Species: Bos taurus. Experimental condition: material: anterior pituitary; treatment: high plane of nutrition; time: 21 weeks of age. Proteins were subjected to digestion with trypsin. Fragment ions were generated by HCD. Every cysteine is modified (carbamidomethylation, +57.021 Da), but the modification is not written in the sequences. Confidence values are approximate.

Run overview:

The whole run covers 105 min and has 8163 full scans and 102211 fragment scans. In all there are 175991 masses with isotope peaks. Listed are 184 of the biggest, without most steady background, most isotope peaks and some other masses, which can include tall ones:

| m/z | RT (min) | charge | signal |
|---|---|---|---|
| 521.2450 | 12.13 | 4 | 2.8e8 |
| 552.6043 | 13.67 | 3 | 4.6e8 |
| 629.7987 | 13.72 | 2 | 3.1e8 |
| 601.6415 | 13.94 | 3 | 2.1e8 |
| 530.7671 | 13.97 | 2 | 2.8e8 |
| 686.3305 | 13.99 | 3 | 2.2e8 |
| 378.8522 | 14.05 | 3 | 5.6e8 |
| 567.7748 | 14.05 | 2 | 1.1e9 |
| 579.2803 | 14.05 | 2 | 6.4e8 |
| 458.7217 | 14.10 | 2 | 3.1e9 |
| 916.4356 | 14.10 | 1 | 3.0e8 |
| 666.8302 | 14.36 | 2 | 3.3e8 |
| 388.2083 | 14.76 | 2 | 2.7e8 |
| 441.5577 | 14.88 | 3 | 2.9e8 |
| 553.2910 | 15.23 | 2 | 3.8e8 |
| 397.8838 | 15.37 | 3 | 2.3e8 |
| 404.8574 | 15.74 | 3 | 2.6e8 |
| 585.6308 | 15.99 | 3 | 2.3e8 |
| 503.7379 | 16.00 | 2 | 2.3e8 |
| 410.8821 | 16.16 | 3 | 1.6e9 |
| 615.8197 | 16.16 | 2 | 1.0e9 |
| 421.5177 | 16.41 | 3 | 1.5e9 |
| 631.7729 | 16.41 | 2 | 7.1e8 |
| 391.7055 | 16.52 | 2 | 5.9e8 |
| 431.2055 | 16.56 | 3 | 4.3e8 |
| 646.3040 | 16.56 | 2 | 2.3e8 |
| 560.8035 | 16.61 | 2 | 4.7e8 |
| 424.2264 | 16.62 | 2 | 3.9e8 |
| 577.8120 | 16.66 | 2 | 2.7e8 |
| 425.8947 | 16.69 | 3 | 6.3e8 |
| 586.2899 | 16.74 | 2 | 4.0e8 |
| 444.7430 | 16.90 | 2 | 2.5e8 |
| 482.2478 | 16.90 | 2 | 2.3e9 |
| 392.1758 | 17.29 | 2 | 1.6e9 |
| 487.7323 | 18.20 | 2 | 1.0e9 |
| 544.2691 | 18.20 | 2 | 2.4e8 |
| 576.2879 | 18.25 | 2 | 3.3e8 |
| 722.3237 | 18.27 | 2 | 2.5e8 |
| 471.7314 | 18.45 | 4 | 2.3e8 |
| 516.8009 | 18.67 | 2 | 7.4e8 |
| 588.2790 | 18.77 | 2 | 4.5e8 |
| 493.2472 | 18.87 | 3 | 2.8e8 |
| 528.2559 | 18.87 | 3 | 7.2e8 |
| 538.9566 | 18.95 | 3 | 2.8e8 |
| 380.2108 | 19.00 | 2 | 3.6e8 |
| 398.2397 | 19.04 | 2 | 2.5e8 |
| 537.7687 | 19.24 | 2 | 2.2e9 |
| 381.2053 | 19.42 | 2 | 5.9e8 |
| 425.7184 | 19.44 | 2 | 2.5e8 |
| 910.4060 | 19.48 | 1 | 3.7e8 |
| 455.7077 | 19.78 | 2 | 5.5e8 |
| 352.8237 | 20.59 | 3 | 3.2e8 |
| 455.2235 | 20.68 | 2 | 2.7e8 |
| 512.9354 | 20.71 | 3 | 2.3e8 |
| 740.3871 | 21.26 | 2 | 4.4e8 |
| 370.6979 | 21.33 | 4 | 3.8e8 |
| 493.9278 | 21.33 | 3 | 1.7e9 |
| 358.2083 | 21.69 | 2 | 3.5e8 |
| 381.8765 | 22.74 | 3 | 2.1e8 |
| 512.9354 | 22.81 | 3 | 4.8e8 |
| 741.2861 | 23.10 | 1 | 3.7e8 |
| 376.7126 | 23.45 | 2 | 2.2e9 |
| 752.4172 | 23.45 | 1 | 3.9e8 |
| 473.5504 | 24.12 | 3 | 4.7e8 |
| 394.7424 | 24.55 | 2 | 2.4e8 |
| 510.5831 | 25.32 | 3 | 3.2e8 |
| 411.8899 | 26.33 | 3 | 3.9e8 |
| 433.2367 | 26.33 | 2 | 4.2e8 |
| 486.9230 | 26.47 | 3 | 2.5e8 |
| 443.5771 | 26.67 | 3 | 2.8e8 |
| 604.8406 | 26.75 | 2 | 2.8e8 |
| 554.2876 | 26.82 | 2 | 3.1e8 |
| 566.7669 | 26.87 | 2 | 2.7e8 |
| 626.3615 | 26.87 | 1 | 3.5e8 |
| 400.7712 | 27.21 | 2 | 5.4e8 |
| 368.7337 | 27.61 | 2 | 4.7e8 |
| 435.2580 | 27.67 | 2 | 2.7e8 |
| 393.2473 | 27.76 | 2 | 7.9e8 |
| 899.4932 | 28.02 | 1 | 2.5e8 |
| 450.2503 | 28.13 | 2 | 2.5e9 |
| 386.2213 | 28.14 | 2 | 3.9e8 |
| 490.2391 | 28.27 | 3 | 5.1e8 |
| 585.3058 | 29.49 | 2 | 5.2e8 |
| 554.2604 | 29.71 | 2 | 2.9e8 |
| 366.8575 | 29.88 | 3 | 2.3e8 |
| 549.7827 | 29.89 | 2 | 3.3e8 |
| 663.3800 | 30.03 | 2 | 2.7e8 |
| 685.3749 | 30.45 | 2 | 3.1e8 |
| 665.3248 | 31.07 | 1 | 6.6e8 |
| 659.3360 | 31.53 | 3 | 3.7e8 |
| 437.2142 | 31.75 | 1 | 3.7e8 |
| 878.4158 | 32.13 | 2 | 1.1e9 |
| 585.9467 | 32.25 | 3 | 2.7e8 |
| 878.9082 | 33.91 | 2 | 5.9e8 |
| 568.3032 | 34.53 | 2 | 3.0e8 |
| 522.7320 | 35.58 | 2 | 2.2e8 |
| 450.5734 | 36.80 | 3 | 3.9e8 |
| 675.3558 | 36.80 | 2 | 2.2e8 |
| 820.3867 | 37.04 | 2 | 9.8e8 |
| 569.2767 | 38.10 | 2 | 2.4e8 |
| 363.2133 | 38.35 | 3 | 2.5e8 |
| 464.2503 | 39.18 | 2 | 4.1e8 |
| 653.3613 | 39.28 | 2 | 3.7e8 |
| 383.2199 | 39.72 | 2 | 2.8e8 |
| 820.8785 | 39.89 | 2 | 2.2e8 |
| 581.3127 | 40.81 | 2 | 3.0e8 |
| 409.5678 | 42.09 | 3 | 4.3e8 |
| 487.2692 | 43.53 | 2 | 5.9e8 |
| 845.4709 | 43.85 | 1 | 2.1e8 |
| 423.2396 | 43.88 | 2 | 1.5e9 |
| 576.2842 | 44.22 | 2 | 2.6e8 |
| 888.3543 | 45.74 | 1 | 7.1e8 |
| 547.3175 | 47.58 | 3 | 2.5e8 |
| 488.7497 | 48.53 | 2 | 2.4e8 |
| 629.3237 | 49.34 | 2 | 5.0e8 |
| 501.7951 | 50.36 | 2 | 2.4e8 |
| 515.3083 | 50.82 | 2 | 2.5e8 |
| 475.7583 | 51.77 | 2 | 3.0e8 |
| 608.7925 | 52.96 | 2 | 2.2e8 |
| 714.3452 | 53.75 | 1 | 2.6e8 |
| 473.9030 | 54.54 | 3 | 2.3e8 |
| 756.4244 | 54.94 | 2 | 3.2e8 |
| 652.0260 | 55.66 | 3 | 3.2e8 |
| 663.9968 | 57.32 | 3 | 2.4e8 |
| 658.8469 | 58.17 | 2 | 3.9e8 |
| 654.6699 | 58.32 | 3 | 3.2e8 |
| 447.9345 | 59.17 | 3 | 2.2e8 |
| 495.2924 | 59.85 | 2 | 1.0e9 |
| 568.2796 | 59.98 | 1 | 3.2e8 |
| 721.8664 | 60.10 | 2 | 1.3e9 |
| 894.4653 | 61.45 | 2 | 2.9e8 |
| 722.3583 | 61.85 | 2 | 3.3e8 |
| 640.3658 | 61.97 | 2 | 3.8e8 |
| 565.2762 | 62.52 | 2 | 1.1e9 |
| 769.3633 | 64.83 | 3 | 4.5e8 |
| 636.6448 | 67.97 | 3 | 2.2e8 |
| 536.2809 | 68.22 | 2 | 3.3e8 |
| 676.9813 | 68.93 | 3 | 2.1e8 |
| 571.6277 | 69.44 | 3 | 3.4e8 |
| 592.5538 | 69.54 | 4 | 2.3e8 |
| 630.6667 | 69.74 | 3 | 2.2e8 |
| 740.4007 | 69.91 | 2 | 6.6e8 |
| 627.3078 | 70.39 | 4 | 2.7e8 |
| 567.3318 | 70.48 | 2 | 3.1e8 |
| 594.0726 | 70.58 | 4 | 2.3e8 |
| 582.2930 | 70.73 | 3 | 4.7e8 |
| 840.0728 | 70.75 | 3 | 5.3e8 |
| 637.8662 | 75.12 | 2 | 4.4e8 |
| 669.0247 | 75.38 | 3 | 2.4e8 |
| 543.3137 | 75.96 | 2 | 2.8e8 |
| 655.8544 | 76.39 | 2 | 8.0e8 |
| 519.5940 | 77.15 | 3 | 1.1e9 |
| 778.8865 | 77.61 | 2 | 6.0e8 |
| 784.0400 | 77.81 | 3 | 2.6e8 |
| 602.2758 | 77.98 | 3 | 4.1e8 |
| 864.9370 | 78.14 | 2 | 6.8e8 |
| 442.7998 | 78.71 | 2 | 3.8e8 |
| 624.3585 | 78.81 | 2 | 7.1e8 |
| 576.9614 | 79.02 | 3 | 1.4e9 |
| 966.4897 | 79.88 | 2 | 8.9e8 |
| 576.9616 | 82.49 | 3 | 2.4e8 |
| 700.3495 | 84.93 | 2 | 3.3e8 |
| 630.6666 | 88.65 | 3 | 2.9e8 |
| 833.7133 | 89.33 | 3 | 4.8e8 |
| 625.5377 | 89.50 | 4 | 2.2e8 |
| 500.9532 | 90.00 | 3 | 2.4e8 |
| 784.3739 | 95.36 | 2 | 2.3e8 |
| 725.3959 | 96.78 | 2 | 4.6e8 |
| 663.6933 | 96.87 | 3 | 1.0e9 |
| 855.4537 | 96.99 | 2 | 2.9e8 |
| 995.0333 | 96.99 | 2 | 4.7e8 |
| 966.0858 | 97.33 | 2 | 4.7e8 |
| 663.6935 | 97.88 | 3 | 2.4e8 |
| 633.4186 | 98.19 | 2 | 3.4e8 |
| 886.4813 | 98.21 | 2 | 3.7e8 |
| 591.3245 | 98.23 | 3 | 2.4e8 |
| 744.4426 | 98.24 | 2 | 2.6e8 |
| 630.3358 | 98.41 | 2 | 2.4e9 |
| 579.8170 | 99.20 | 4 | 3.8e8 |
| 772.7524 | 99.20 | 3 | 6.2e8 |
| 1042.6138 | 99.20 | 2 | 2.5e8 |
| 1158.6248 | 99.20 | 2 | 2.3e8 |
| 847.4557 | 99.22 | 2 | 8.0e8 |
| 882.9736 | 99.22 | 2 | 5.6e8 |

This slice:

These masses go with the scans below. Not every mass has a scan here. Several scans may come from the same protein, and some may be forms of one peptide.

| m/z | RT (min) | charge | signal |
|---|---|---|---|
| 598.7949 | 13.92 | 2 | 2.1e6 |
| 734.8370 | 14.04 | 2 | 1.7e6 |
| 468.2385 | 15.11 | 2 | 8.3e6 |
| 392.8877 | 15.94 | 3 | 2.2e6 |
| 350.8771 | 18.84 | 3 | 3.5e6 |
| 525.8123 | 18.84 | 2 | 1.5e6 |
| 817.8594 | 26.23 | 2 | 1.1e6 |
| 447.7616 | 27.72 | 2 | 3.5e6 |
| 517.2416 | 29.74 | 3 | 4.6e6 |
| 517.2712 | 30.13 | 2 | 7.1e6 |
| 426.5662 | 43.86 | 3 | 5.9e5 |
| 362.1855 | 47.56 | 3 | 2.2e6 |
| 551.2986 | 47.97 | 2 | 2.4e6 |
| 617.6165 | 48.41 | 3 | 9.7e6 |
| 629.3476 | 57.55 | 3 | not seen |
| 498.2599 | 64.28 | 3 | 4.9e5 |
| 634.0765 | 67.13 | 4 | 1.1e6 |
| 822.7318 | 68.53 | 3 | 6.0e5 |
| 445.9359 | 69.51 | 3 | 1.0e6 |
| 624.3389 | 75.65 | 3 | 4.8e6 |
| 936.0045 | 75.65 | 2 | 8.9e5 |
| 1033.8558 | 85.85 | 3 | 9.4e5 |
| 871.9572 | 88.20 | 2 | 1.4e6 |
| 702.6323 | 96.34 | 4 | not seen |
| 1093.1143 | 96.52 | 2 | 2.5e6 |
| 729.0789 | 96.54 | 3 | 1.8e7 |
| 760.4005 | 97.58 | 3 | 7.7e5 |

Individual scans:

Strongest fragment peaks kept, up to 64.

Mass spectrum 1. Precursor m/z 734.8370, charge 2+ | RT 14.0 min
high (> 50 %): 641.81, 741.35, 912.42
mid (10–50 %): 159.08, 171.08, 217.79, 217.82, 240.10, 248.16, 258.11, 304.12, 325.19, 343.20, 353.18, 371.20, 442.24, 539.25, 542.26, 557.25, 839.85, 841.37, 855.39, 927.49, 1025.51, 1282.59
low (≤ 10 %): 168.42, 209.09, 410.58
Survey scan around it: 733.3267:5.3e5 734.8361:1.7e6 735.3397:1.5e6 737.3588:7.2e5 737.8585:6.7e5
Marked peaks: a2+ at 159.08; P[+15.9949]G internal at 171.08; P[+15.9949]GS-H2O internal at 240.10; P[+15.9949]GS internal at 258.11; P[+15.9949]GSI internal at 371.20; y4+ at 442.24; b6-H2O+ at 539.25; P[+15.9949]GSIGN internal at 542.26; b6+ at 557.25; y13++ at 641.81; y7+ at 741.35; b9+ at 841.37; y8+ at 855.39; y9+ at 912.42; y10+ at 1025.51; y13+ at 1282.59
Candidate: GEP[+15.9949]GSIGNP[+15.9949]GEP[+15.9949]GPR, 65%
Protein: Collagen type IV alpha 3 chain (COL4A3, F1MZU6), if the peptide is right

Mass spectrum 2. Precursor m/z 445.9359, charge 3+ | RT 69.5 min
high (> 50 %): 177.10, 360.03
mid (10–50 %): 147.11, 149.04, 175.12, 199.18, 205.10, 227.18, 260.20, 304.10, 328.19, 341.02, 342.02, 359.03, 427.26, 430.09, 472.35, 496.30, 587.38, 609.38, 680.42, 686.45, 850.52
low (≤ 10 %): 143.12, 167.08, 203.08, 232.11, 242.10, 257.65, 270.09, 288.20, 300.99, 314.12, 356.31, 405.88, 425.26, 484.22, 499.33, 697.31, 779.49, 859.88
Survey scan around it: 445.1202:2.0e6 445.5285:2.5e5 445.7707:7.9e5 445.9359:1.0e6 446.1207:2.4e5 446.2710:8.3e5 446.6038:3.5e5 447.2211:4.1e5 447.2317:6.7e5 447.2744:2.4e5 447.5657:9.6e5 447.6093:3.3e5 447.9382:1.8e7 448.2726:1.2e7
Marked peaks: y1+ at 175.12; a2+ at 199.18; b2+ at 227.18; y2+ at 288.20; y3+ at 425.26; y4+ at 496.30; y5+ at 609.38; y6+ at 680.42; y7+ at 779.49; y8+ at 850.52
Candidate: LIQMAVALAHIR, 99%
Protein: 2',5'-phosphodiesterase 12 (PDE12, Q08DF7)

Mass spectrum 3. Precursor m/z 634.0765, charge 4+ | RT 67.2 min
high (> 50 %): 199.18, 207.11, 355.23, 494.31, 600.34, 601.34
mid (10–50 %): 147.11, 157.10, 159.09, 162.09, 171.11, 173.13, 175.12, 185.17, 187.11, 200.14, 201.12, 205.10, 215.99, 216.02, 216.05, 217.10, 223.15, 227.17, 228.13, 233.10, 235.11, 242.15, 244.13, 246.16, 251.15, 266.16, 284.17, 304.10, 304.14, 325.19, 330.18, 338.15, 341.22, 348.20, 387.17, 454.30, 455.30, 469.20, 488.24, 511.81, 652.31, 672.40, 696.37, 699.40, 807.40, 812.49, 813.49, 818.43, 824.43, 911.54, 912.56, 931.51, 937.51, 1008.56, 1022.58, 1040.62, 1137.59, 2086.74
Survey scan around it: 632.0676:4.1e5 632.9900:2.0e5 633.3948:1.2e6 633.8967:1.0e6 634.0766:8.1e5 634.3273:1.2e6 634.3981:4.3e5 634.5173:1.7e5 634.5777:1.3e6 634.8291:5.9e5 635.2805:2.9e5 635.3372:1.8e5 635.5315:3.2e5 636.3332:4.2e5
Marked peaks: y1+ at 147.11; a2+ at 207.11; b2-H2O+ at 217.10; b2+ at 235.11; y2-H2O+ at 266.16; y2+ at 284.17; b3-H2O+ at 330.18; HEA internal at 338.15; b3+ at 348.20; y4+ at 494.31; y6+ at 696.37; y7-NH3+ at 807.40; y7+ at 824.43; y8+ at 937.51; y9+ at 1008.56; y10+ at 1137.59
Candidate: FSLLSQHDIAFHEALQSDPLHK, 90%
Protein: 2',5'-phosphodiesterase 12 (PDE12, Q08DF7)
Probable second peptide in the scan: LLQVLVPQVEK (2+), giving b2+ at 227.17; b3+ at 355.23; b4+ at 454.30; y5+ at 600.34; y6+ at 699.40; y7+ at 812.49

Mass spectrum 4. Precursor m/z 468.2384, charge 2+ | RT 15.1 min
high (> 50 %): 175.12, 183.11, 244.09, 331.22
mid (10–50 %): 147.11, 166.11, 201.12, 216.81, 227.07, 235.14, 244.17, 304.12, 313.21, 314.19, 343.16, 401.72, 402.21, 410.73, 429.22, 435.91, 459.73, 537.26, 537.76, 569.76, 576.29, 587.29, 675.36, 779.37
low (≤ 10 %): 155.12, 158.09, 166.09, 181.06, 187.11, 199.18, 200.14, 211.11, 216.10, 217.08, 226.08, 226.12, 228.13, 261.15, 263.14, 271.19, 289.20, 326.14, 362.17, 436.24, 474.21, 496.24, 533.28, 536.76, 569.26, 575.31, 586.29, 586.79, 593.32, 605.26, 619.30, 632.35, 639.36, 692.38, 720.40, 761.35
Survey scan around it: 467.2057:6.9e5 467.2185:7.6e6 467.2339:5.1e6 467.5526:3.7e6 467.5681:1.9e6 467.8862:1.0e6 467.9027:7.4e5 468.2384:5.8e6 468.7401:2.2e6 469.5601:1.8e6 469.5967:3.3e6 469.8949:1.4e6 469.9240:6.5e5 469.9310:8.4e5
Marked peaks: y1-NH3+ at 158.09; y1+ at 175.12; QV-CO internal at 200.14; a2+ at 216.10; b2-H2O+ at 226.08; b2-NH3+ at 227.07; QV internal at 228.13; b2+ at 244.09; y2-H2O+ at 313.21; y2-NH3+ at 314.19; b3-NH3+ at 326.14; y2+ at 331.22; b3+ at 343.16; VFD internal at 362.17; y6-H2O++ at 401.72; y6-NH3++ at 402.21; y6++ at 410.73; y3-NH3+ at 429.22; prec-NH3++ at 459.73; y4-H2O+ at 575.31; y4-NH3+ at 576.29; y4+ at 593.32; b5+ at 605.26; y5-NH3+ at 675.36; y5+ at 692.38; b6+ at 761.35
Candidate: DQVFDRR, 99%
Protein: Peptidyl-prolyl cis-trans isomerase FKBP4 (FKBP4, Q9TRY0)

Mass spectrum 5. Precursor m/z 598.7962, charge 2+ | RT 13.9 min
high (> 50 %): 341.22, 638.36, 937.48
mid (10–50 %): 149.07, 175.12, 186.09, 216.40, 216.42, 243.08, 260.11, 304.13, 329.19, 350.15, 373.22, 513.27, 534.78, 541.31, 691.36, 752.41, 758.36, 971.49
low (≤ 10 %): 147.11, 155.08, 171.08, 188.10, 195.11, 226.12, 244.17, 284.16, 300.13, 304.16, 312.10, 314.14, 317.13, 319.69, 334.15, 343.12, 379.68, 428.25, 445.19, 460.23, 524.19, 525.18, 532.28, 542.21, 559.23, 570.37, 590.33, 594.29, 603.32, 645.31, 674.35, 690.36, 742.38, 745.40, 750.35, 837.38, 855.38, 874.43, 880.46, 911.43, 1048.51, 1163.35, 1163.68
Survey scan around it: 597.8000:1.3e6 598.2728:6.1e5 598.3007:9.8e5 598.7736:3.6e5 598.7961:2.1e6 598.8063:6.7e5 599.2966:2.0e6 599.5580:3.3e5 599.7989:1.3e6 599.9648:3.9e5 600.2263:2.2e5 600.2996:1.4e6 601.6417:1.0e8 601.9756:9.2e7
Marked peaks: y1+ at 175.12; QG internal at 186.09; PP internal at 195.11; b2-NH3+ at 243.08; b2+ at 260.11; GQN internal at 300.13; QGQ internal at 314.14; b3+ at 317.13; y6++ at 319.69; y3+ at 373.22; b4+ at 445.19; y5+ at 541.31; b5-NH3+ at 542.21; b5+ at 559.23; y6+ at 638.36; y7+ at 752.41; y8+ at 880.46; y9+ at 937.48
Candidate: MQGQNPPAPTR, 99%
Protein: Cytoskeleton-associated protein 5 (CKAP5, A0AAA9T894)

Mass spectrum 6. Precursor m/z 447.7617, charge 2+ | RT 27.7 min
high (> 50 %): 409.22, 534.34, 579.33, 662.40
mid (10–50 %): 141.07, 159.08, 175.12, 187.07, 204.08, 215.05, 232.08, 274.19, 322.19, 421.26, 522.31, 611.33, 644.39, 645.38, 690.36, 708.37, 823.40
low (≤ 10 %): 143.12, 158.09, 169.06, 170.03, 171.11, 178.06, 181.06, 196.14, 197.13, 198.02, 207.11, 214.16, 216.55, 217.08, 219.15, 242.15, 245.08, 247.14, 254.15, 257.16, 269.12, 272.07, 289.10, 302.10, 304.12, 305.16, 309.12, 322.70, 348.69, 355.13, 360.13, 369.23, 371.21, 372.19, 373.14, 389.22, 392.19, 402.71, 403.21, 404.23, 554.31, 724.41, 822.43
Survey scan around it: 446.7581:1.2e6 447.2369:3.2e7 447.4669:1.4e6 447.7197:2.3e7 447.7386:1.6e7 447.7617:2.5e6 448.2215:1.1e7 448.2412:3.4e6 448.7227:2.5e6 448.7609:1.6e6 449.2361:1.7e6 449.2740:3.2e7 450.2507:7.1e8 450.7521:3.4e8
Marked peaks: a2+ at 143.12; y1-NH3+ at 158.09; b2+ at 171.11; y1+ at 175.12; y5+ at 554.31; y6+ at 611.33; y7+ at 724.41
Candidate: GLLGPQGPR, 90%
Protein: Collagen type V alpha 2 chain (COL5A2, F1N2Y2)
Probable second peptide in the scan: ACQIFVR (2+), giving b2+ at 232.08; y2+ at 274.19; b3+ at 360.13; y3+ at 421.26; y4+ at 534.34; y5+ at 662.40; y6+ at 822.43

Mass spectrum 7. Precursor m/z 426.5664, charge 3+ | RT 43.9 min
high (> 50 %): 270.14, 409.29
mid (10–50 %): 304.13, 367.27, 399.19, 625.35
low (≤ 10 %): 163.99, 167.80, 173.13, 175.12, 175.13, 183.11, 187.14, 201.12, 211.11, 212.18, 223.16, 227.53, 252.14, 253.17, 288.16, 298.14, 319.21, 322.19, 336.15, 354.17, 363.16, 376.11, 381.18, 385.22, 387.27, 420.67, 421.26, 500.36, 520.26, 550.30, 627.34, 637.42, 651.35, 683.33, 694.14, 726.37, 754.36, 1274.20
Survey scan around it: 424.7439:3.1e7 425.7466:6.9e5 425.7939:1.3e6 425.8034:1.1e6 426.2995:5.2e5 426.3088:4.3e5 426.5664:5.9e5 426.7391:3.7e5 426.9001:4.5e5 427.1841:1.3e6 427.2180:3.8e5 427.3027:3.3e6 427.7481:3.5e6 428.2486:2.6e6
Marked peaks: y1+ at 175.12; b2-NH3+ at 253.17; y2+ at 322.19; b3+ at 385.22; y3+ at 421.26; y4+ at 550.30; b5+ at 627.34; y5+ at 651.35
Candidate: IRDLETEVFR, 90%
Protein: Protein phosphatase 1 regulatory subunit 9A (PPP1R9A, A0A3Q1LTT3)

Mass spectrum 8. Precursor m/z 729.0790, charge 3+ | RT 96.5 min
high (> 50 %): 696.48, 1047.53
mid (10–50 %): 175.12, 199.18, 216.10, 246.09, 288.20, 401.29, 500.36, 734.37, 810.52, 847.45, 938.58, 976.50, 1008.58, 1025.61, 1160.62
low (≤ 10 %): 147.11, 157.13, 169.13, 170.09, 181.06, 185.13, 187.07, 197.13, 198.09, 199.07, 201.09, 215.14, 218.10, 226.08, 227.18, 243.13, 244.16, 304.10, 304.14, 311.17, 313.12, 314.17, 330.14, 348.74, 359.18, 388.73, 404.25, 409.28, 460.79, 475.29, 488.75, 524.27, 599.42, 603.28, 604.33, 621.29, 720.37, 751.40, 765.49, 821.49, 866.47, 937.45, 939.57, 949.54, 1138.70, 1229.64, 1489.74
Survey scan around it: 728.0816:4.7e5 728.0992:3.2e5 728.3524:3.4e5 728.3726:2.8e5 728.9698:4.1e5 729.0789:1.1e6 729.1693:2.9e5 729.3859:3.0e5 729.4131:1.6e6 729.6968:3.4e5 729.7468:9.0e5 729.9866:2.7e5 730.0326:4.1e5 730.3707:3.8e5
Marked peaks: AI-CO internal at 157.13; PV-CO internal at 169.13; y1+ at 175.12; AI internal at 185.13; PV internal at 197.13; SQ-H2O internal at 198.09; IL-CO internal at 199.18; EA internal at 201.09; EI-CO internal at 215.14; SQ internal at 216.10; IL internal at 227.18; EI internal at 243.13; y2+ at 288.20; NPV internal at 311.17; LEA internal at 314.17; SQN internal at 330.14; y6++ at 348.74; b6-NH3++ at 359.18; y3+ at 401.29; PVVI internal at 409.28; b8++ at 488.75; y4+ at 500.36; b9++ at 524.27; y5+ at 599.42; b5-H2O+ at 603.28; b5+ at 621.29; y6+ at 696.48; b6+ at 734.37; y7+ at 810.52; b7+ at 847.45; y8+ at 938.58; b8+ at 976.50; y9-NH3+ at 1008.58; y9+ at 1025.61; b9+ at 1047.53; y10+ at 1138.70; b10+ at 1160.62; b11-H2O+ at 1229.64; b13+ at 1489.74
Candidate: KFESEILEAISQNPVVIIR, 99%
Protein: ATP-dependent RNA helicase A (DHX9, Q28141)

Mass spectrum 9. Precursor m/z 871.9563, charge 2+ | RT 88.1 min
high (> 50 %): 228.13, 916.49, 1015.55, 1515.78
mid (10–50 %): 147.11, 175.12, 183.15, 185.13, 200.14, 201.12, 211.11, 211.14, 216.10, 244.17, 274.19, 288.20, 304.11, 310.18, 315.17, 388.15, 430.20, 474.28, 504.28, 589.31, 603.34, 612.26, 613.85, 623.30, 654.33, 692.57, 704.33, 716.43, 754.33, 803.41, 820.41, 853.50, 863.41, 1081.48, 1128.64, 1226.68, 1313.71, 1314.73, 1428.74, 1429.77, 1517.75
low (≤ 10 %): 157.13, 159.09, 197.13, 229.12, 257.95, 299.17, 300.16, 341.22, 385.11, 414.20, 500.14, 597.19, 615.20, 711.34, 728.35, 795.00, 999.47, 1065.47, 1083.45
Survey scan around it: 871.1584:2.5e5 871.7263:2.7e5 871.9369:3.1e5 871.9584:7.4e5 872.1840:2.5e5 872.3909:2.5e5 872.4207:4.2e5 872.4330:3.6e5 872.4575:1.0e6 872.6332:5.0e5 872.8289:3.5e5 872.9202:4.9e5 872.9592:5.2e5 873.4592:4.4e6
Marked peaks: W immonium at 159.09; y1+ at 175.12; a2+ at 200.14; b2-NH3+ at 211.11; QS internal at 216.10; b2+ at 228.13; y2+ at 288.20; GQL internal at 299.17; b3+ at 315.17; QLV internal at 341.22; QSDG internal at 388.15; DGQL internal at 414.20; b4+ at 430.20; y3+ at 474.28; y4+ at 589.31; y5+ at 704.33; b7-NH3+ at 711.34; b7+ at 728.35; y6+ at 803.41; y7+ at 916.49; y8+ at 1015.55; y9+ at 1128.64; y11+ at 1313.71; y12+ at 1428.74; y13+ at 1515.78
Candidate: VQSDGQLVLVDDWIR, 99%
Protein: ATP-dependent RNA helicase A (DHX9, Q28141)

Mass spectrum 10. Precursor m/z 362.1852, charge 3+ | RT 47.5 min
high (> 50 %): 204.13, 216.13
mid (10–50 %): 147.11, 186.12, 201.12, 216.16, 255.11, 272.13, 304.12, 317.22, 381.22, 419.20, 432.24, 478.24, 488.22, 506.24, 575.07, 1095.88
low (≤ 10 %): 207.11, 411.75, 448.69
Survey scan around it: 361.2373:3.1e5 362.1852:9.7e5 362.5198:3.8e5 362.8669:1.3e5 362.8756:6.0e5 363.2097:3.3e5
Marked peaks: y1+ at 147.11; y2-H2O+ at 186.12; y2+ at 204.13; b2-NH3+ at 255.11; b2+ at 272.13; y3+ at 317.22; b3+ at 419.20; y4+ at 432.24; a4+ at 478.24; b4-H2O+ at 488.22; b4+ at 506.24
Candidate: DRFSFDLGK, 99%
Protein: Peptidyl-prolyl cis-trans isomerase FKBP4 (FKBP4, Q9TRY0)

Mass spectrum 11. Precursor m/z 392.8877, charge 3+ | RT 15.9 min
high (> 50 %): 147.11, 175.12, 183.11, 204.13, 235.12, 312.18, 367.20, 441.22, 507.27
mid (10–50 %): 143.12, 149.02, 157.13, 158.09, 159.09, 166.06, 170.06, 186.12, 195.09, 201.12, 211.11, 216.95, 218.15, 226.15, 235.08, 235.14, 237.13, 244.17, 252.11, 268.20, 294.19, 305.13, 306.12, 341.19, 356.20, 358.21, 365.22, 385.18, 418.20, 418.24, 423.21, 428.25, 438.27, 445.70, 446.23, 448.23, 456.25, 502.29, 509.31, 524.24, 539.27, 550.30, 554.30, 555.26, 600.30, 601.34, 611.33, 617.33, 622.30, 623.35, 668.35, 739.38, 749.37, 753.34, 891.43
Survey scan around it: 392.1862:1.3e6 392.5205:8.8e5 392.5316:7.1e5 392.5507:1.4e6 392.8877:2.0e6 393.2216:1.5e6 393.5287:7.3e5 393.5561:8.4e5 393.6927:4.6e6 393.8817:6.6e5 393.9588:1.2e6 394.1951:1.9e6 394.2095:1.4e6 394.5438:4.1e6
Marked peaks: a2+ at 143.12; y1+ at 147.11; b5+ at 438.27; y5+ at 554.30; y6+ at 611.33; b7+ at 623.35; y7+ at 739.38
Candidate: GLLGPQGPRGD[-18.0106]K, 35%
Protein: Collagen type V alpha 2 chain (COL5A2, F1N2Y2), if the peptide is right

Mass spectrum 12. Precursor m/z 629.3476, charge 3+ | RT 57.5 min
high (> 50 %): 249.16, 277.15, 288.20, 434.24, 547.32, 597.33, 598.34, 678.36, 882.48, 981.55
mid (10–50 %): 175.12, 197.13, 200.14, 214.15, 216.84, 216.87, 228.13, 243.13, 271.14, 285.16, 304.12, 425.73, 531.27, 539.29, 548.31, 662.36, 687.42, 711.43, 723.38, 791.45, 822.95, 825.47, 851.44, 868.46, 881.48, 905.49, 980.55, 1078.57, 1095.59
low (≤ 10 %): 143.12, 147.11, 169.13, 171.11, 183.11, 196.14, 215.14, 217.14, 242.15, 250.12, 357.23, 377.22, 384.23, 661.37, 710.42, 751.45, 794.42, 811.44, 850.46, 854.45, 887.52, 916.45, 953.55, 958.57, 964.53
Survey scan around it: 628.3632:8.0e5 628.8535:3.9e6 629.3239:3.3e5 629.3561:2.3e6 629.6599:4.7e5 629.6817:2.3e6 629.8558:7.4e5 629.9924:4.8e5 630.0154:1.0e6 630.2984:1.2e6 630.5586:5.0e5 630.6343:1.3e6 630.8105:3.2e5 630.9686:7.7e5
Marked peaks: GI-CO internal at 143.12; GI internal at 171.11; y1+ at 175.12; IN-CO internal at 200.14; a2+ at 214.15; IN internal at 228.13; b2+ at 242.15; GIN internal at 285.16; y3+ at 377.22; b9-H2O++ at 425.73; y4+ at 434.24; b11-H2O++ at 539.29; y5+ at 547.32; y6+ at 678.36; b7-NH3+ at 723.38; y7+ at 791.45; b8-NH3+ at 794.42; b8+ at 811.44; y16++ at 822.95; b9-H2O+ at 850.46; b9-NH3+ at 851.44; b9+ at 868.46; y8+ at 905.49; a10+ at 953.55; b10-NH3+ at 964.53; b10+ at 981.55; b11-NH3+ at 1078.57; b11+ at 1095.59
Candidate: QISRPSAAGINLMIGTTR, 99%
Protein: ATP-dependent RNA helicase A (DHX9, Q28141)

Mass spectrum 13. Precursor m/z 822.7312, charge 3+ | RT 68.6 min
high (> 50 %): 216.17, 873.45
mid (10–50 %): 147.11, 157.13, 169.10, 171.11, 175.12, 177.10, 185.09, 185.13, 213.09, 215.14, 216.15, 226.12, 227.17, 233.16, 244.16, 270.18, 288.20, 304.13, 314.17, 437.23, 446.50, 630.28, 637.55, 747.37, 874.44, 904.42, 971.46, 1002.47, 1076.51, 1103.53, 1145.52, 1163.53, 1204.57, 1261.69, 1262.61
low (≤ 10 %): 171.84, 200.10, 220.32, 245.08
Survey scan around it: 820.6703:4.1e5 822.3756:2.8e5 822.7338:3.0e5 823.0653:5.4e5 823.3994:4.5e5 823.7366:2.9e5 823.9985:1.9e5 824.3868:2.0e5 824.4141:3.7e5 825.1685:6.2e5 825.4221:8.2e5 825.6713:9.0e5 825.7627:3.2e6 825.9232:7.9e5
Marked peaks: y1+ at 147.11; b2+ at 215.14; y2+ at 244.16; y8++ at 437.23; PQEGAF internal at 630.28; y8+ at 873.45; y9+ at 1002.47; b9+ at 1076.51; y10+ at 1103.53; b10-H2O+ at 1145.52; b10+ at 1163.53; y11+ at 1204.57; b11+ at 1262.61
Candidate: LTIHYEN[+0.9840]GFSVTTEPQEGAFPK, 80%
Protein: Syntrophin beta 1 (SNTB1, F1MDV3), if the peptide is right

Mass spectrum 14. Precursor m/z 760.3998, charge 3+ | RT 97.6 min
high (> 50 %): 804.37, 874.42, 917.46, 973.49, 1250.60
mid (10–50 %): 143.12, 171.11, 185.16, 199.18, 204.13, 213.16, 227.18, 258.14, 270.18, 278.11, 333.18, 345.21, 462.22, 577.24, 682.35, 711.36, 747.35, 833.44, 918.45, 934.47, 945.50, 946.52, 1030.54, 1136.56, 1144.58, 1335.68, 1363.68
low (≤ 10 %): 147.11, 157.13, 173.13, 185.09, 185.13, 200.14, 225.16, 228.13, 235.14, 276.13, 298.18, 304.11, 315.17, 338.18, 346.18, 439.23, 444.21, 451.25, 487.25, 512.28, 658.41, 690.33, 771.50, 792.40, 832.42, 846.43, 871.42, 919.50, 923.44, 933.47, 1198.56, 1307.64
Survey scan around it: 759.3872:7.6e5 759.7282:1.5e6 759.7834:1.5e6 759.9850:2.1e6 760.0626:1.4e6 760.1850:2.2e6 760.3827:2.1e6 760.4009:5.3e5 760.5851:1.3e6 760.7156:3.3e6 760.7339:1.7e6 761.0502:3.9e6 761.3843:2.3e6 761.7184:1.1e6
Marked peaks: y1+ at 147.11; a2+ at 157.13; b2+ at 185.13; y5-H2O++ at 270.18; y3+ at 345.21; b8++ at 462.22; y6+ at 658.41; y7+ at 771.50; b7+ at 792.40; b8+ at 923.44; b10+ at 1198.56
Candidate: IALDHNQMFQYFITIVPTK, 90%
Protein: Endoplasmic reticulum-Golgi intermediate compartment protein (ERGIC2, Q0IIJ1)
Probable second peptide in the scan: RFFPYYVYNIIGGLDEEGK (3+), giving y2+ at 204.13; y3+ at 333.18; b3+ at 451.25; y5+ at 577.24; y6+ at 690.33; b5+ at 711.36; y7+ at 747.35; y8+ at 804.37; b6+ at 874.42; y9+ at 917.46; b7+ at 973.49; y10+ at 1030.54; b8+ at 1136.56; y11+ at 1144.58; b9+ at 1250.60; y12+ at 1307.64; b10+ at 1363.68

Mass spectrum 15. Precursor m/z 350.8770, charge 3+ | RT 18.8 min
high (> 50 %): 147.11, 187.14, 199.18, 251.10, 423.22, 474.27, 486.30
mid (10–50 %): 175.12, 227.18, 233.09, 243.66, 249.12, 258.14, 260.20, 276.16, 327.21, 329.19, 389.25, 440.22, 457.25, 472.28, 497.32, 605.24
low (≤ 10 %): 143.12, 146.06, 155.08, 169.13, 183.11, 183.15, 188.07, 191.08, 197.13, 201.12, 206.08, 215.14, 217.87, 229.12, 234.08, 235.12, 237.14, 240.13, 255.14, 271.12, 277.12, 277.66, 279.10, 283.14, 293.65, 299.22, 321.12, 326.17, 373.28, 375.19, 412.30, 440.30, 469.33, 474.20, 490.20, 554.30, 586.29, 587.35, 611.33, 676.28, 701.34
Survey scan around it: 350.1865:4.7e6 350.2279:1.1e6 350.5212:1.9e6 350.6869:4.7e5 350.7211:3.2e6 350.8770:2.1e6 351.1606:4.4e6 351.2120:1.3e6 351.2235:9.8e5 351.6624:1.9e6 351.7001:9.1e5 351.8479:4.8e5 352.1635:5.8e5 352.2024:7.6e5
Compared with scan 6, the neutral mass is about 156.10 Da heavier. Recurring here: scan 6's y1+, y5+ and y6+. Moved by the same mass: scan 6's b2+ to 327.21 (b3+ here).
Marked peaks: y1+ at 175.12; y2-NH3+ at 255.14; y5++ at 277.66; a3+ at 299.22; b3+ at 327.21; y3+ at 329.19; a4+ at 412.30; y4-NH3+ at 440.22; b4+ at 440.30; y4+ at 457.25; b5+ at 497.32; y5+ at 554.30; y6+ at 611.33
Candidate: RGLLGPQGPR, 99%
Protein: Collagen type V alpha 2 chain (COL5A2, F1N2Y2)

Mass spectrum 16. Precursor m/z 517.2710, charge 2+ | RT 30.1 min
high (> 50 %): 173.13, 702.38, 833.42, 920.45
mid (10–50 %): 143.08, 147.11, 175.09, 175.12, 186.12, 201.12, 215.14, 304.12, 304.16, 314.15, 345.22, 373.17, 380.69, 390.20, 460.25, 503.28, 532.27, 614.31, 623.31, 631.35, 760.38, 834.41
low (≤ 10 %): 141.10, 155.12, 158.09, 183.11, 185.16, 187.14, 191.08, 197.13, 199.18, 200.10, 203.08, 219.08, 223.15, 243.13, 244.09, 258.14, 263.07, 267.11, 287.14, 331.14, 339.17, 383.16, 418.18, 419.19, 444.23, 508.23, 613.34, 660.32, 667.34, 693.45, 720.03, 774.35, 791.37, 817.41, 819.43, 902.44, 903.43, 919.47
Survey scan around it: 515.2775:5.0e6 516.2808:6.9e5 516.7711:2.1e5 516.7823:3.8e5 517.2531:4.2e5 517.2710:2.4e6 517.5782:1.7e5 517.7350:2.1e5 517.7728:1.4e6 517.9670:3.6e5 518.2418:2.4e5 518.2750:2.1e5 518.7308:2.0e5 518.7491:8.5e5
Marked peaks: y1+ at 147.11; a2+ at 173.13; MA-CO internal at 175.09; b2-H2O+ at 183.11; SM-CO internal at 191.08; AQ internal at 200.10; b2+ at 201.12; MA internal at 203.08; SM internal at 219.08; NE internal at 244.09; y2-H2O+ at 258.14; b3-H2O+ at 314.15; MAQ internal at 331.14; y3-NH3+ at 373.17; y3+ at 390.20; SMAQ internal at 418.18; MAQL internal at 444.23; y4+ at 503.28; y5-H2O+ at 613.34; y5-NH3+ at 614.31; y5+ at 631.35; y6+ at 702.38; y7+ at 833.42; y8-H2O+ at 902.44; y8-NH3+ at 903.43; y8+ at 920.45
Candidate: ISMAQLNEK, 99%
Protein: ATP-dependent RNA helicase A (DHX9, Q28141)

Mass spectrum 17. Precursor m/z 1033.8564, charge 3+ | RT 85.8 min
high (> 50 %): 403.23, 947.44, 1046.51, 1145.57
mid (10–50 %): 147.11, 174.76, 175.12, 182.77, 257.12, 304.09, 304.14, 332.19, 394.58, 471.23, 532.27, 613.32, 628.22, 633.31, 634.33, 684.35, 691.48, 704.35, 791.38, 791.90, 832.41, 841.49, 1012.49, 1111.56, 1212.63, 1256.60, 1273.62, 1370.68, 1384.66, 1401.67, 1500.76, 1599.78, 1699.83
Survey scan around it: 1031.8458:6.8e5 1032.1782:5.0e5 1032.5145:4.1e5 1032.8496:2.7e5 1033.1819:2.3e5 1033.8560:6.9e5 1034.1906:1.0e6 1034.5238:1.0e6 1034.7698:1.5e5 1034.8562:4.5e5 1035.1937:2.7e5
Marked peaks: y1+ at 147.11; QQ internal at 257.12; y3+ at 332.19; y4+ at 403.23; b9++ at 471.23; y5+ at 532.27; b6+ at 613.32; y6+ at 633.31; b7+ at 684.35; y7+ at 704.35; b17-H2O++ at 791.38; b17-NH3++ at 791.90; y8+ at 832.41; y9+ at 947.44; b10+ at 1012.49; y10+ at 1046.51; b11+ at 1111.56; y11+ at 1145.57; b12+ at 1212.63; y12-NH3+ at 1256.60; y12+ at 1273.62; b14+ at 1370.68; y13-NH3+ at 1384.66; y13+ at 1401.67; y14+ at 1500.76; b17+ at 1599.78
Candidate: KQVEGAAQEAVTSAGTAVQQVVDQATEAGQK, 99%
Protein: Adiposis regulatory factor (ADIRF, Q2NKR5)

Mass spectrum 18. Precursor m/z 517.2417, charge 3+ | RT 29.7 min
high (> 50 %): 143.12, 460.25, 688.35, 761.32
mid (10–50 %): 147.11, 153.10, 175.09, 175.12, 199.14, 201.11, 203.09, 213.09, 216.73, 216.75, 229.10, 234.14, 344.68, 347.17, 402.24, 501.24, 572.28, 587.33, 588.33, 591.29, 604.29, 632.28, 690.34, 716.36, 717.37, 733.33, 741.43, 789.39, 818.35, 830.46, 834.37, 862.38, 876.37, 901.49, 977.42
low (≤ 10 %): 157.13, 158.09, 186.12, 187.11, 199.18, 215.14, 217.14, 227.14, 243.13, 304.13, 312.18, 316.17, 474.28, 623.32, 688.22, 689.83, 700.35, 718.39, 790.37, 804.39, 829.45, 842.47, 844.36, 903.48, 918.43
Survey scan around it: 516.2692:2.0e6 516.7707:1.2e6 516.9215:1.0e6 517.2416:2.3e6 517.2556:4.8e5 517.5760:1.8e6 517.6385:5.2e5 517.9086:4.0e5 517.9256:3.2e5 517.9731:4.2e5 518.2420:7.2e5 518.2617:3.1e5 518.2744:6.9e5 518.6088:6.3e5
Marked peaks: y1-NH3+ at 158.09; y1+ at 175.12; PM-CO internal at 201.11; PM internal at 229.10; y6++ at 344.68; y3+ at 347.17; y4+ at 460.25; b5+ at 501.24; y5+ at 591.29; a6+ at 604.29; b6+ at 632.28; y6+ at 688.35; a7+ at 733.33; b7+ at 761.32; y7+ at 789.39; a8+ at 834.37; b8-H2O+ at 844.36; b8+ at 862.38; y8+ at 918.43
Candidate: REGTGMETPMIGDR, 99%
Protein: a variant or close relative of Peptidyl-prolyl cis-trans isomerase FKBP4 (FKBP4, Q9TRY0)
Probable second peptide in the scan: MALENGGLAR (2+), giving b2+ at 203.09; b3+ at 316.17; y6+ at 587.33; y7+ at 716.36; y8+ at 829.45

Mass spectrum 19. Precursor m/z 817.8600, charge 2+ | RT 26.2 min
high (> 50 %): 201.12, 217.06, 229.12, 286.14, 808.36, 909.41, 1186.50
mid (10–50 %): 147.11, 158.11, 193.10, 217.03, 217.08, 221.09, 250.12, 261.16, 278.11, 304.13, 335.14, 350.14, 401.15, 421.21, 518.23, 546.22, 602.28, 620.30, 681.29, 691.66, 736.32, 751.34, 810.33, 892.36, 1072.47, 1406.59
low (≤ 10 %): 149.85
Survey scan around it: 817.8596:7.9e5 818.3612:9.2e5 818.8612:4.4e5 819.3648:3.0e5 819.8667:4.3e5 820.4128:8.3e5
Marked peaks: y1+ at 147.11; GY-CO internal at 193.10; a2+ at 201.12; GY internal at 221.09; b2+ at 229.12; y2+ at 261.16; YN internal at 278.11; b3+ at 286.14; GYN internal at 335.14; b5-NH3+ at 546.22; y6+ at 620.30; y7+ at 751.34; y8+ at 808.36; b7-NH3+ at 810.33; y9+ at 909.41; y10+ at 1072.47
Candidate: VEGYNYTGMGNSTNK, 99%
Protein: ATP-dependent RNA helicase A (DHX9, Q28141)

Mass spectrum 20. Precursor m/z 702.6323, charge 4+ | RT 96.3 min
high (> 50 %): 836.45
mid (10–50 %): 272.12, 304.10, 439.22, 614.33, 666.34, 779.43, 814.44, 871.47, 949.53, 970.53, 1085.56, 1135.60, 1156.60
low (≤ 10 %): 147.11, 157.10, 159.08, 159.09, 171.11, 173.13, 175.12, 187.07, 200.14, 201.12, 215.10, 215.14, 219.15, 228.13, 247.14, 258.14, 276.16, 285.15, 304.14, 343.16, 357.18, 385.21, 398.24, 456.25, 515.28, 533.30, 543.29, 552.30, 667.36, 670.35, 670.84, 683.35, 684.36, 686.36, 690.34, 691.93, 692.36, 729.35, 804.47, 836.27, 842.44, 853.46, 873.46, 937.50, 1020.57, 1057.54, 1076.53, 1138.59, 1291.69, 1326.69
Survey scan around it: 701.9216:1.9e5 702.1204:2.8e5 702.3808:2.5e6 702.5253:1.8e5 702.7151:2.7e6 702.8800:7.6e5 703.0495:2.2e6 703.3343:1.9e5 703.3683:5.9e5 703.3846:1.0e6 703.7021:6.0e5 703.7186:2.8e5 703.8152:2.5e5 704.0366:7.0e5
Marked peaks: y1+ at 175.12; y5+ at 614.33; b7+ at 686.36; y6+ at 729.35; y7+ at 842.44; y9+ at 1057.54
Candidate: AAMEALVVEVTKQPGIISQLDPVNER, 60%
Protein: ATP-dependent RNA helicase A (DHX9, Q28141), if the peptide is right
Probable second peptide in the scan: KGTDLWLGVDALGLNIYEK (3+), giving y1+ at 147.11; y2+ at 276.16; y3+ at 439.22; b5+ at 515.28; y4+ at 552.30; y5+ at 666.34; y6+ at 779.43; b7+ at 814.44; y7+ at 836.45; b8+ at 871.47; y8+ at 949.53; y9+ at 1020.57; b10+ at 1085.56; y10+ at 1135.60; b11+ at 1156.60; y12+ at 1291.69

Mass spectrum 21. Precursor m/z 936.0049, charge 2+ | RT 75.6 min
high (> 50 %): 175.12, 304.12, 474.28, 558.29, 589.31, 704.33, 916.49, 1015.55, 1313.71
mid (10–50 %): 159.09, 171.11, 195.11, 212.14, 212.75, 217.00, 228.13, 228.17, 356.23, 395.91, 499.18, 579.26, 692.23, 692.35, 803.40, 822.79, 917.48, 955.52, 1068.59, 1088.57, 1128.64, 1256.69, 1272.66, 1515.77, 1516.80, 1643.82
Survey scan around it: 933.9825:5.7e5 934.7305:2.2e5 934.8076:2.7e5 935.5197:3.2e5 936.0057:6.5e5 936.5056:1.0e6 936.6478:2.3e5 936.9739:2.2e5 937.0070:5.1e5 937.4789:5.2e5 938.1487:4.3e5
Against scan 9, the neutral mass is about 128.10 Da heavier. Shared peaks include scan 9's y4+, y5+, y6+, y7+, y8+, y9+, y11+ and y13+. Shifted by that mass: scan 9's b2+ to 356.23 (b3+ here), b4+ to 558.29 (b5+ here).
Marked peaks: W immonium at 159.09; y1+ at 175.12; VQ internal at 228.13; b2+ at 228.17; b3+ at 356.23; y3+ at 474.28; b5+ at 558.29; y4+ at 589.31; y5+ at 704.33; y6+ at 803.40; y7+ at 916.49; b9+ at 955.52; y8+ at 1015.55; b10+ at 1068.59; y9+ at 1128.64; y10+ at 1256.69; y11+ at 1313.71; y13+ at 1515.77; y14+ at 1643.82
Candidate: KVQSDGQLVLVDDWIR, 99%
Protein: ATP-dependent RNA helicase A (DHX9, Q28141)

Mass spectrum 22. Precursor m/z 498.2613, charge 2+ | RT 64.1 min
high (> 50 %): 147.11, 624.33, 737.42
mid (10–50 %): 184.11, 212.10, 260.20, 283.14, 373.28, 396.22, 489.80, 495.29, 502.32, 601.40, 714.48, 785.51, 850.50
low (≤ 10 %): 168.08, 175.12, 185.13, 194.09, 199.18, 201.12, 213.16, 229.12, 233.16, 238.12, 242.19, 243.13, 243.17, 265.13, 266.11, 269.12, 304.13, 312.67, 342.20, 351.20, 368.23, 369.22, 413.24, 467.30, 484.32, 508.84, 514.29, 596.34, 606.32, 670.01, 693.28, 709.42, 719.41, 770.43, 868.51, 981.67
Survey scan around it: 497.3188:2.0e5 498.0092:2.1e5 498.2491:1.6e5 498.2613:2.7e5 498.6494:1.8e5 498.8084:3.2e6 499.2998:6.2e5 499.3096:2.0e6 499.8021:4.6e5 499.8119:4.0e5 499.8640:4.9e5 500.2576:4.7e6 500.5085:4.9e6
Marked peaks: none
Candidate: no confident match

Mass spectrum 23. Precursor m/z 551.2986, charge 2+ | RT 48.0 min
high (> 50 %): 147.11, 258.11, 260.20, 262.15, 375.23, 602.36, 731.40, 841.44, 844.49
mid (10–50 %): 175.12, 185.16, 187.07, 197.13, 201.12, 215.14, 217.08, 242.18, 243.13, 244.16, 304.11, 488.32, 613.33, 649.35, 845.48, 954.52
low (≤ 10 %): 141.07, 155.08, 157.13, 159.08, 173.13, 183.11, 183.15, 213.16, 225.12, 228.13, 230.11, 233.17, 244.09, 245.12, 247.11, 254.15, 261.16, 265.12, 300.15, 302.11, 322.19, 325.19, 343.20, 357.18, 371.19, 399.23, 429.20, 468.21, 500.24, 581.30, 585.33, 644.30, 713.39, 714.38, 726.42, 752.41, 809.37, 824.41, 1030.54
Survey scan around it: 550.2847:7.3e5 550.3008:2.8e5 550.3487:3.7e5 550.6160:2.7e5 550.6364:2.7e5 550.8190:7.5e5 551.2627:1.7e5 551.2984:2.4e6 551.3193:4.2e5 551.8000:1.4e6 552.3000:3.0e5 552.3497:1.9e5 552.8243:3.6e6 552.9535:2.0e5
Marked peaks: GE-CO internal at 159.08; IS-CO internal at 173.13; y1+ at 175.12; IS-H2O internal at 183.11; GE internal at 187.07; IS internal at 201.12; EL-CO internal at 215.14; EL-H2O internal at 225.12; NI internal at 228.13; a3+ at 230.11; EL internal at 243.13; EN internal at 244.09; y2-NH3+ at 245.12; b3+ at 258.11; y2+ at 262.15; GEL internal at 300.15; a4+ at 343.20; LEN internal at 357.18; b4+ at 371.19; y3+ at 375.23; GELE internal at 429.20; y4+ at 488.32; b5+ at 500.24; y5-NH3+ at 585.33; y5+ at 602.36; y6-H2O+ at 713.39; y6-NH3+ at 714.38; y6+ at 731.40; y7+ at 844.49
Candidate: AGELENIISR, 99%
Protein: Collagen type IV alpha 3 chain (COL4A3, F1MZU6)

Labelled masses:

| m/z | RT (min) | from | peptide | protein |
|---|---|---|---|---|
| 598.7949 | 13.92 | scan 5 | MQGQNPPAPTR | CKAP5 |
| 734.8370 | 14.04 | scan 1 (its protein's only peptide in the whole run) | GEP[+15.9949]GSIGNP[+15.9949]GEP[+15.9949]GPR (uncertain) | COL4A3, if the peptide is right (rests on one peptide) |
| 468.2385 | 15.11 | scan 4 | DQVFDRR | FKBP4 |
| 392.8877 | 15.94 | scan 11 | GLLGPQGPRGD[-18.0106]K (only a guess) | COL5A2, if the peptide is right |
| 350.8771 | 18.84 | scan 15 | RGLLGPQGPR | COL5A2 |
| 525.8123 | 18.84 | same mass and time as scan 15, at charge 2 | RGLLGPQGPR | COL5A2 |
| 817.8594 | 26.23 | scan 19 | VEGYNYTGMGNSTNK | DHX9 |
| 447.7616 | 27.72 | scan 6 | GLLGPQGPR | COL5A2 |
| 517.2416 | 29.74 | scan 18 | REGTGMETPMIGDR | a variant or close relative of FKBP4 |
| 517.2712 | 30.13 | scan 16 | ISMAQLNEK | DHX9 |
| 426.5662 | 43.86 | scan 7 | IRDLETEVFR | PPP1R9A |
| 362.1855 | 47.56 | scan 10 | DRFSFDLGK | FKBP4 |
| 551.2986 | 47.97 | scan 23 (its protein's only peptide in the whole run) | AGELENIISR | COL4A3 (rests on one peptide) |
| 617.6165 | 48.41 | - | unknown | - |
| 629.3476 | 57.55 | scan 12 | QISRPSAAGINLMIGTTR | DHX9 |
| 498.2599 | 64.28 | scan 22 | unknown | - |
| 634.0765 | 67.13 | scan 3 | FSLLSQHDIAFHEALQSDPLHK | PDE12 |
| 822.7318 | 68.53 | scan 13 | LTIHYEN[+0.9840]GFSVTTEPQEGAFPK (uncertain) | SNTB1, if the peptide is right |
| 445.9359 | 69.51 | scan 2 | LIQMAVALAHIR | PDE12 |
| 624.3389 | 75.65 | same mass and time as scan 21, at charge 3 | KVQSDGQLVLVDDWIR | DHX9 |
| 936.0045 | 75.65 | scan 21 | KVQSDGQLVLVDDWIR | DHX9 |
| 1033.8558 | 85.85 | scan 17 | KQVEGAAQEAVTSAGTAVQQVVDQATEAGQK | ADIRF |
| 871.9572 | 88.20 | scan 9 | VQSDGQLVLVDDWIR | DHX9 |
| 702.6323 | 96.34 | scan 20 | AAMEALVVEVTKQPGIISQLDPVNER (uncertain) | DHX9, if the peptide is right |
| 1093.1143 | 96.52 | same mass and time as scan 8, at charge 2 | KFESEILEAISQNPVVIIR | DHX9 |
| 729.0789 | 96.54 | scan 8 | KFESEILEAISQNPVVIIR | DHX9 |
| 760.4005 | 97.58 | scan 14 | IALDHNQMFQYFITIVPTK | ERGIC2 |

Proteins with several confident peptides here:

- Scans 2 and 3: 2 peptides of 2',5'-phosphodiesterase 12 (PDE12, Q08DF7). These scans cover residues 391-412 and 468-479 of its 609 residues.
- Scans 4, 10 and 18: 3 peptides of Peptidyl-prolyl cis-trans isomerase FKBP4 (FKBP4, Q9TRY0) or of its close relatives.
- Scans 6 and 15: 2 peptides of Collagen type V alpha 2 chain (COL5A2, F1N2Y2). These scans cover residues 1118-1127 of its 1499 residues. Scan 11 may belong here too.
- Scans 8, 9, 12, 16, 19 and 21: 6 peptides of ATP-dependent RNA helicase A (DHX9, Q28141). These scans cover residues 40-54, 389-407, 619-627, 1071-1086 and 1134-1151 of its 1287 residues. Scan 20 may belong here too.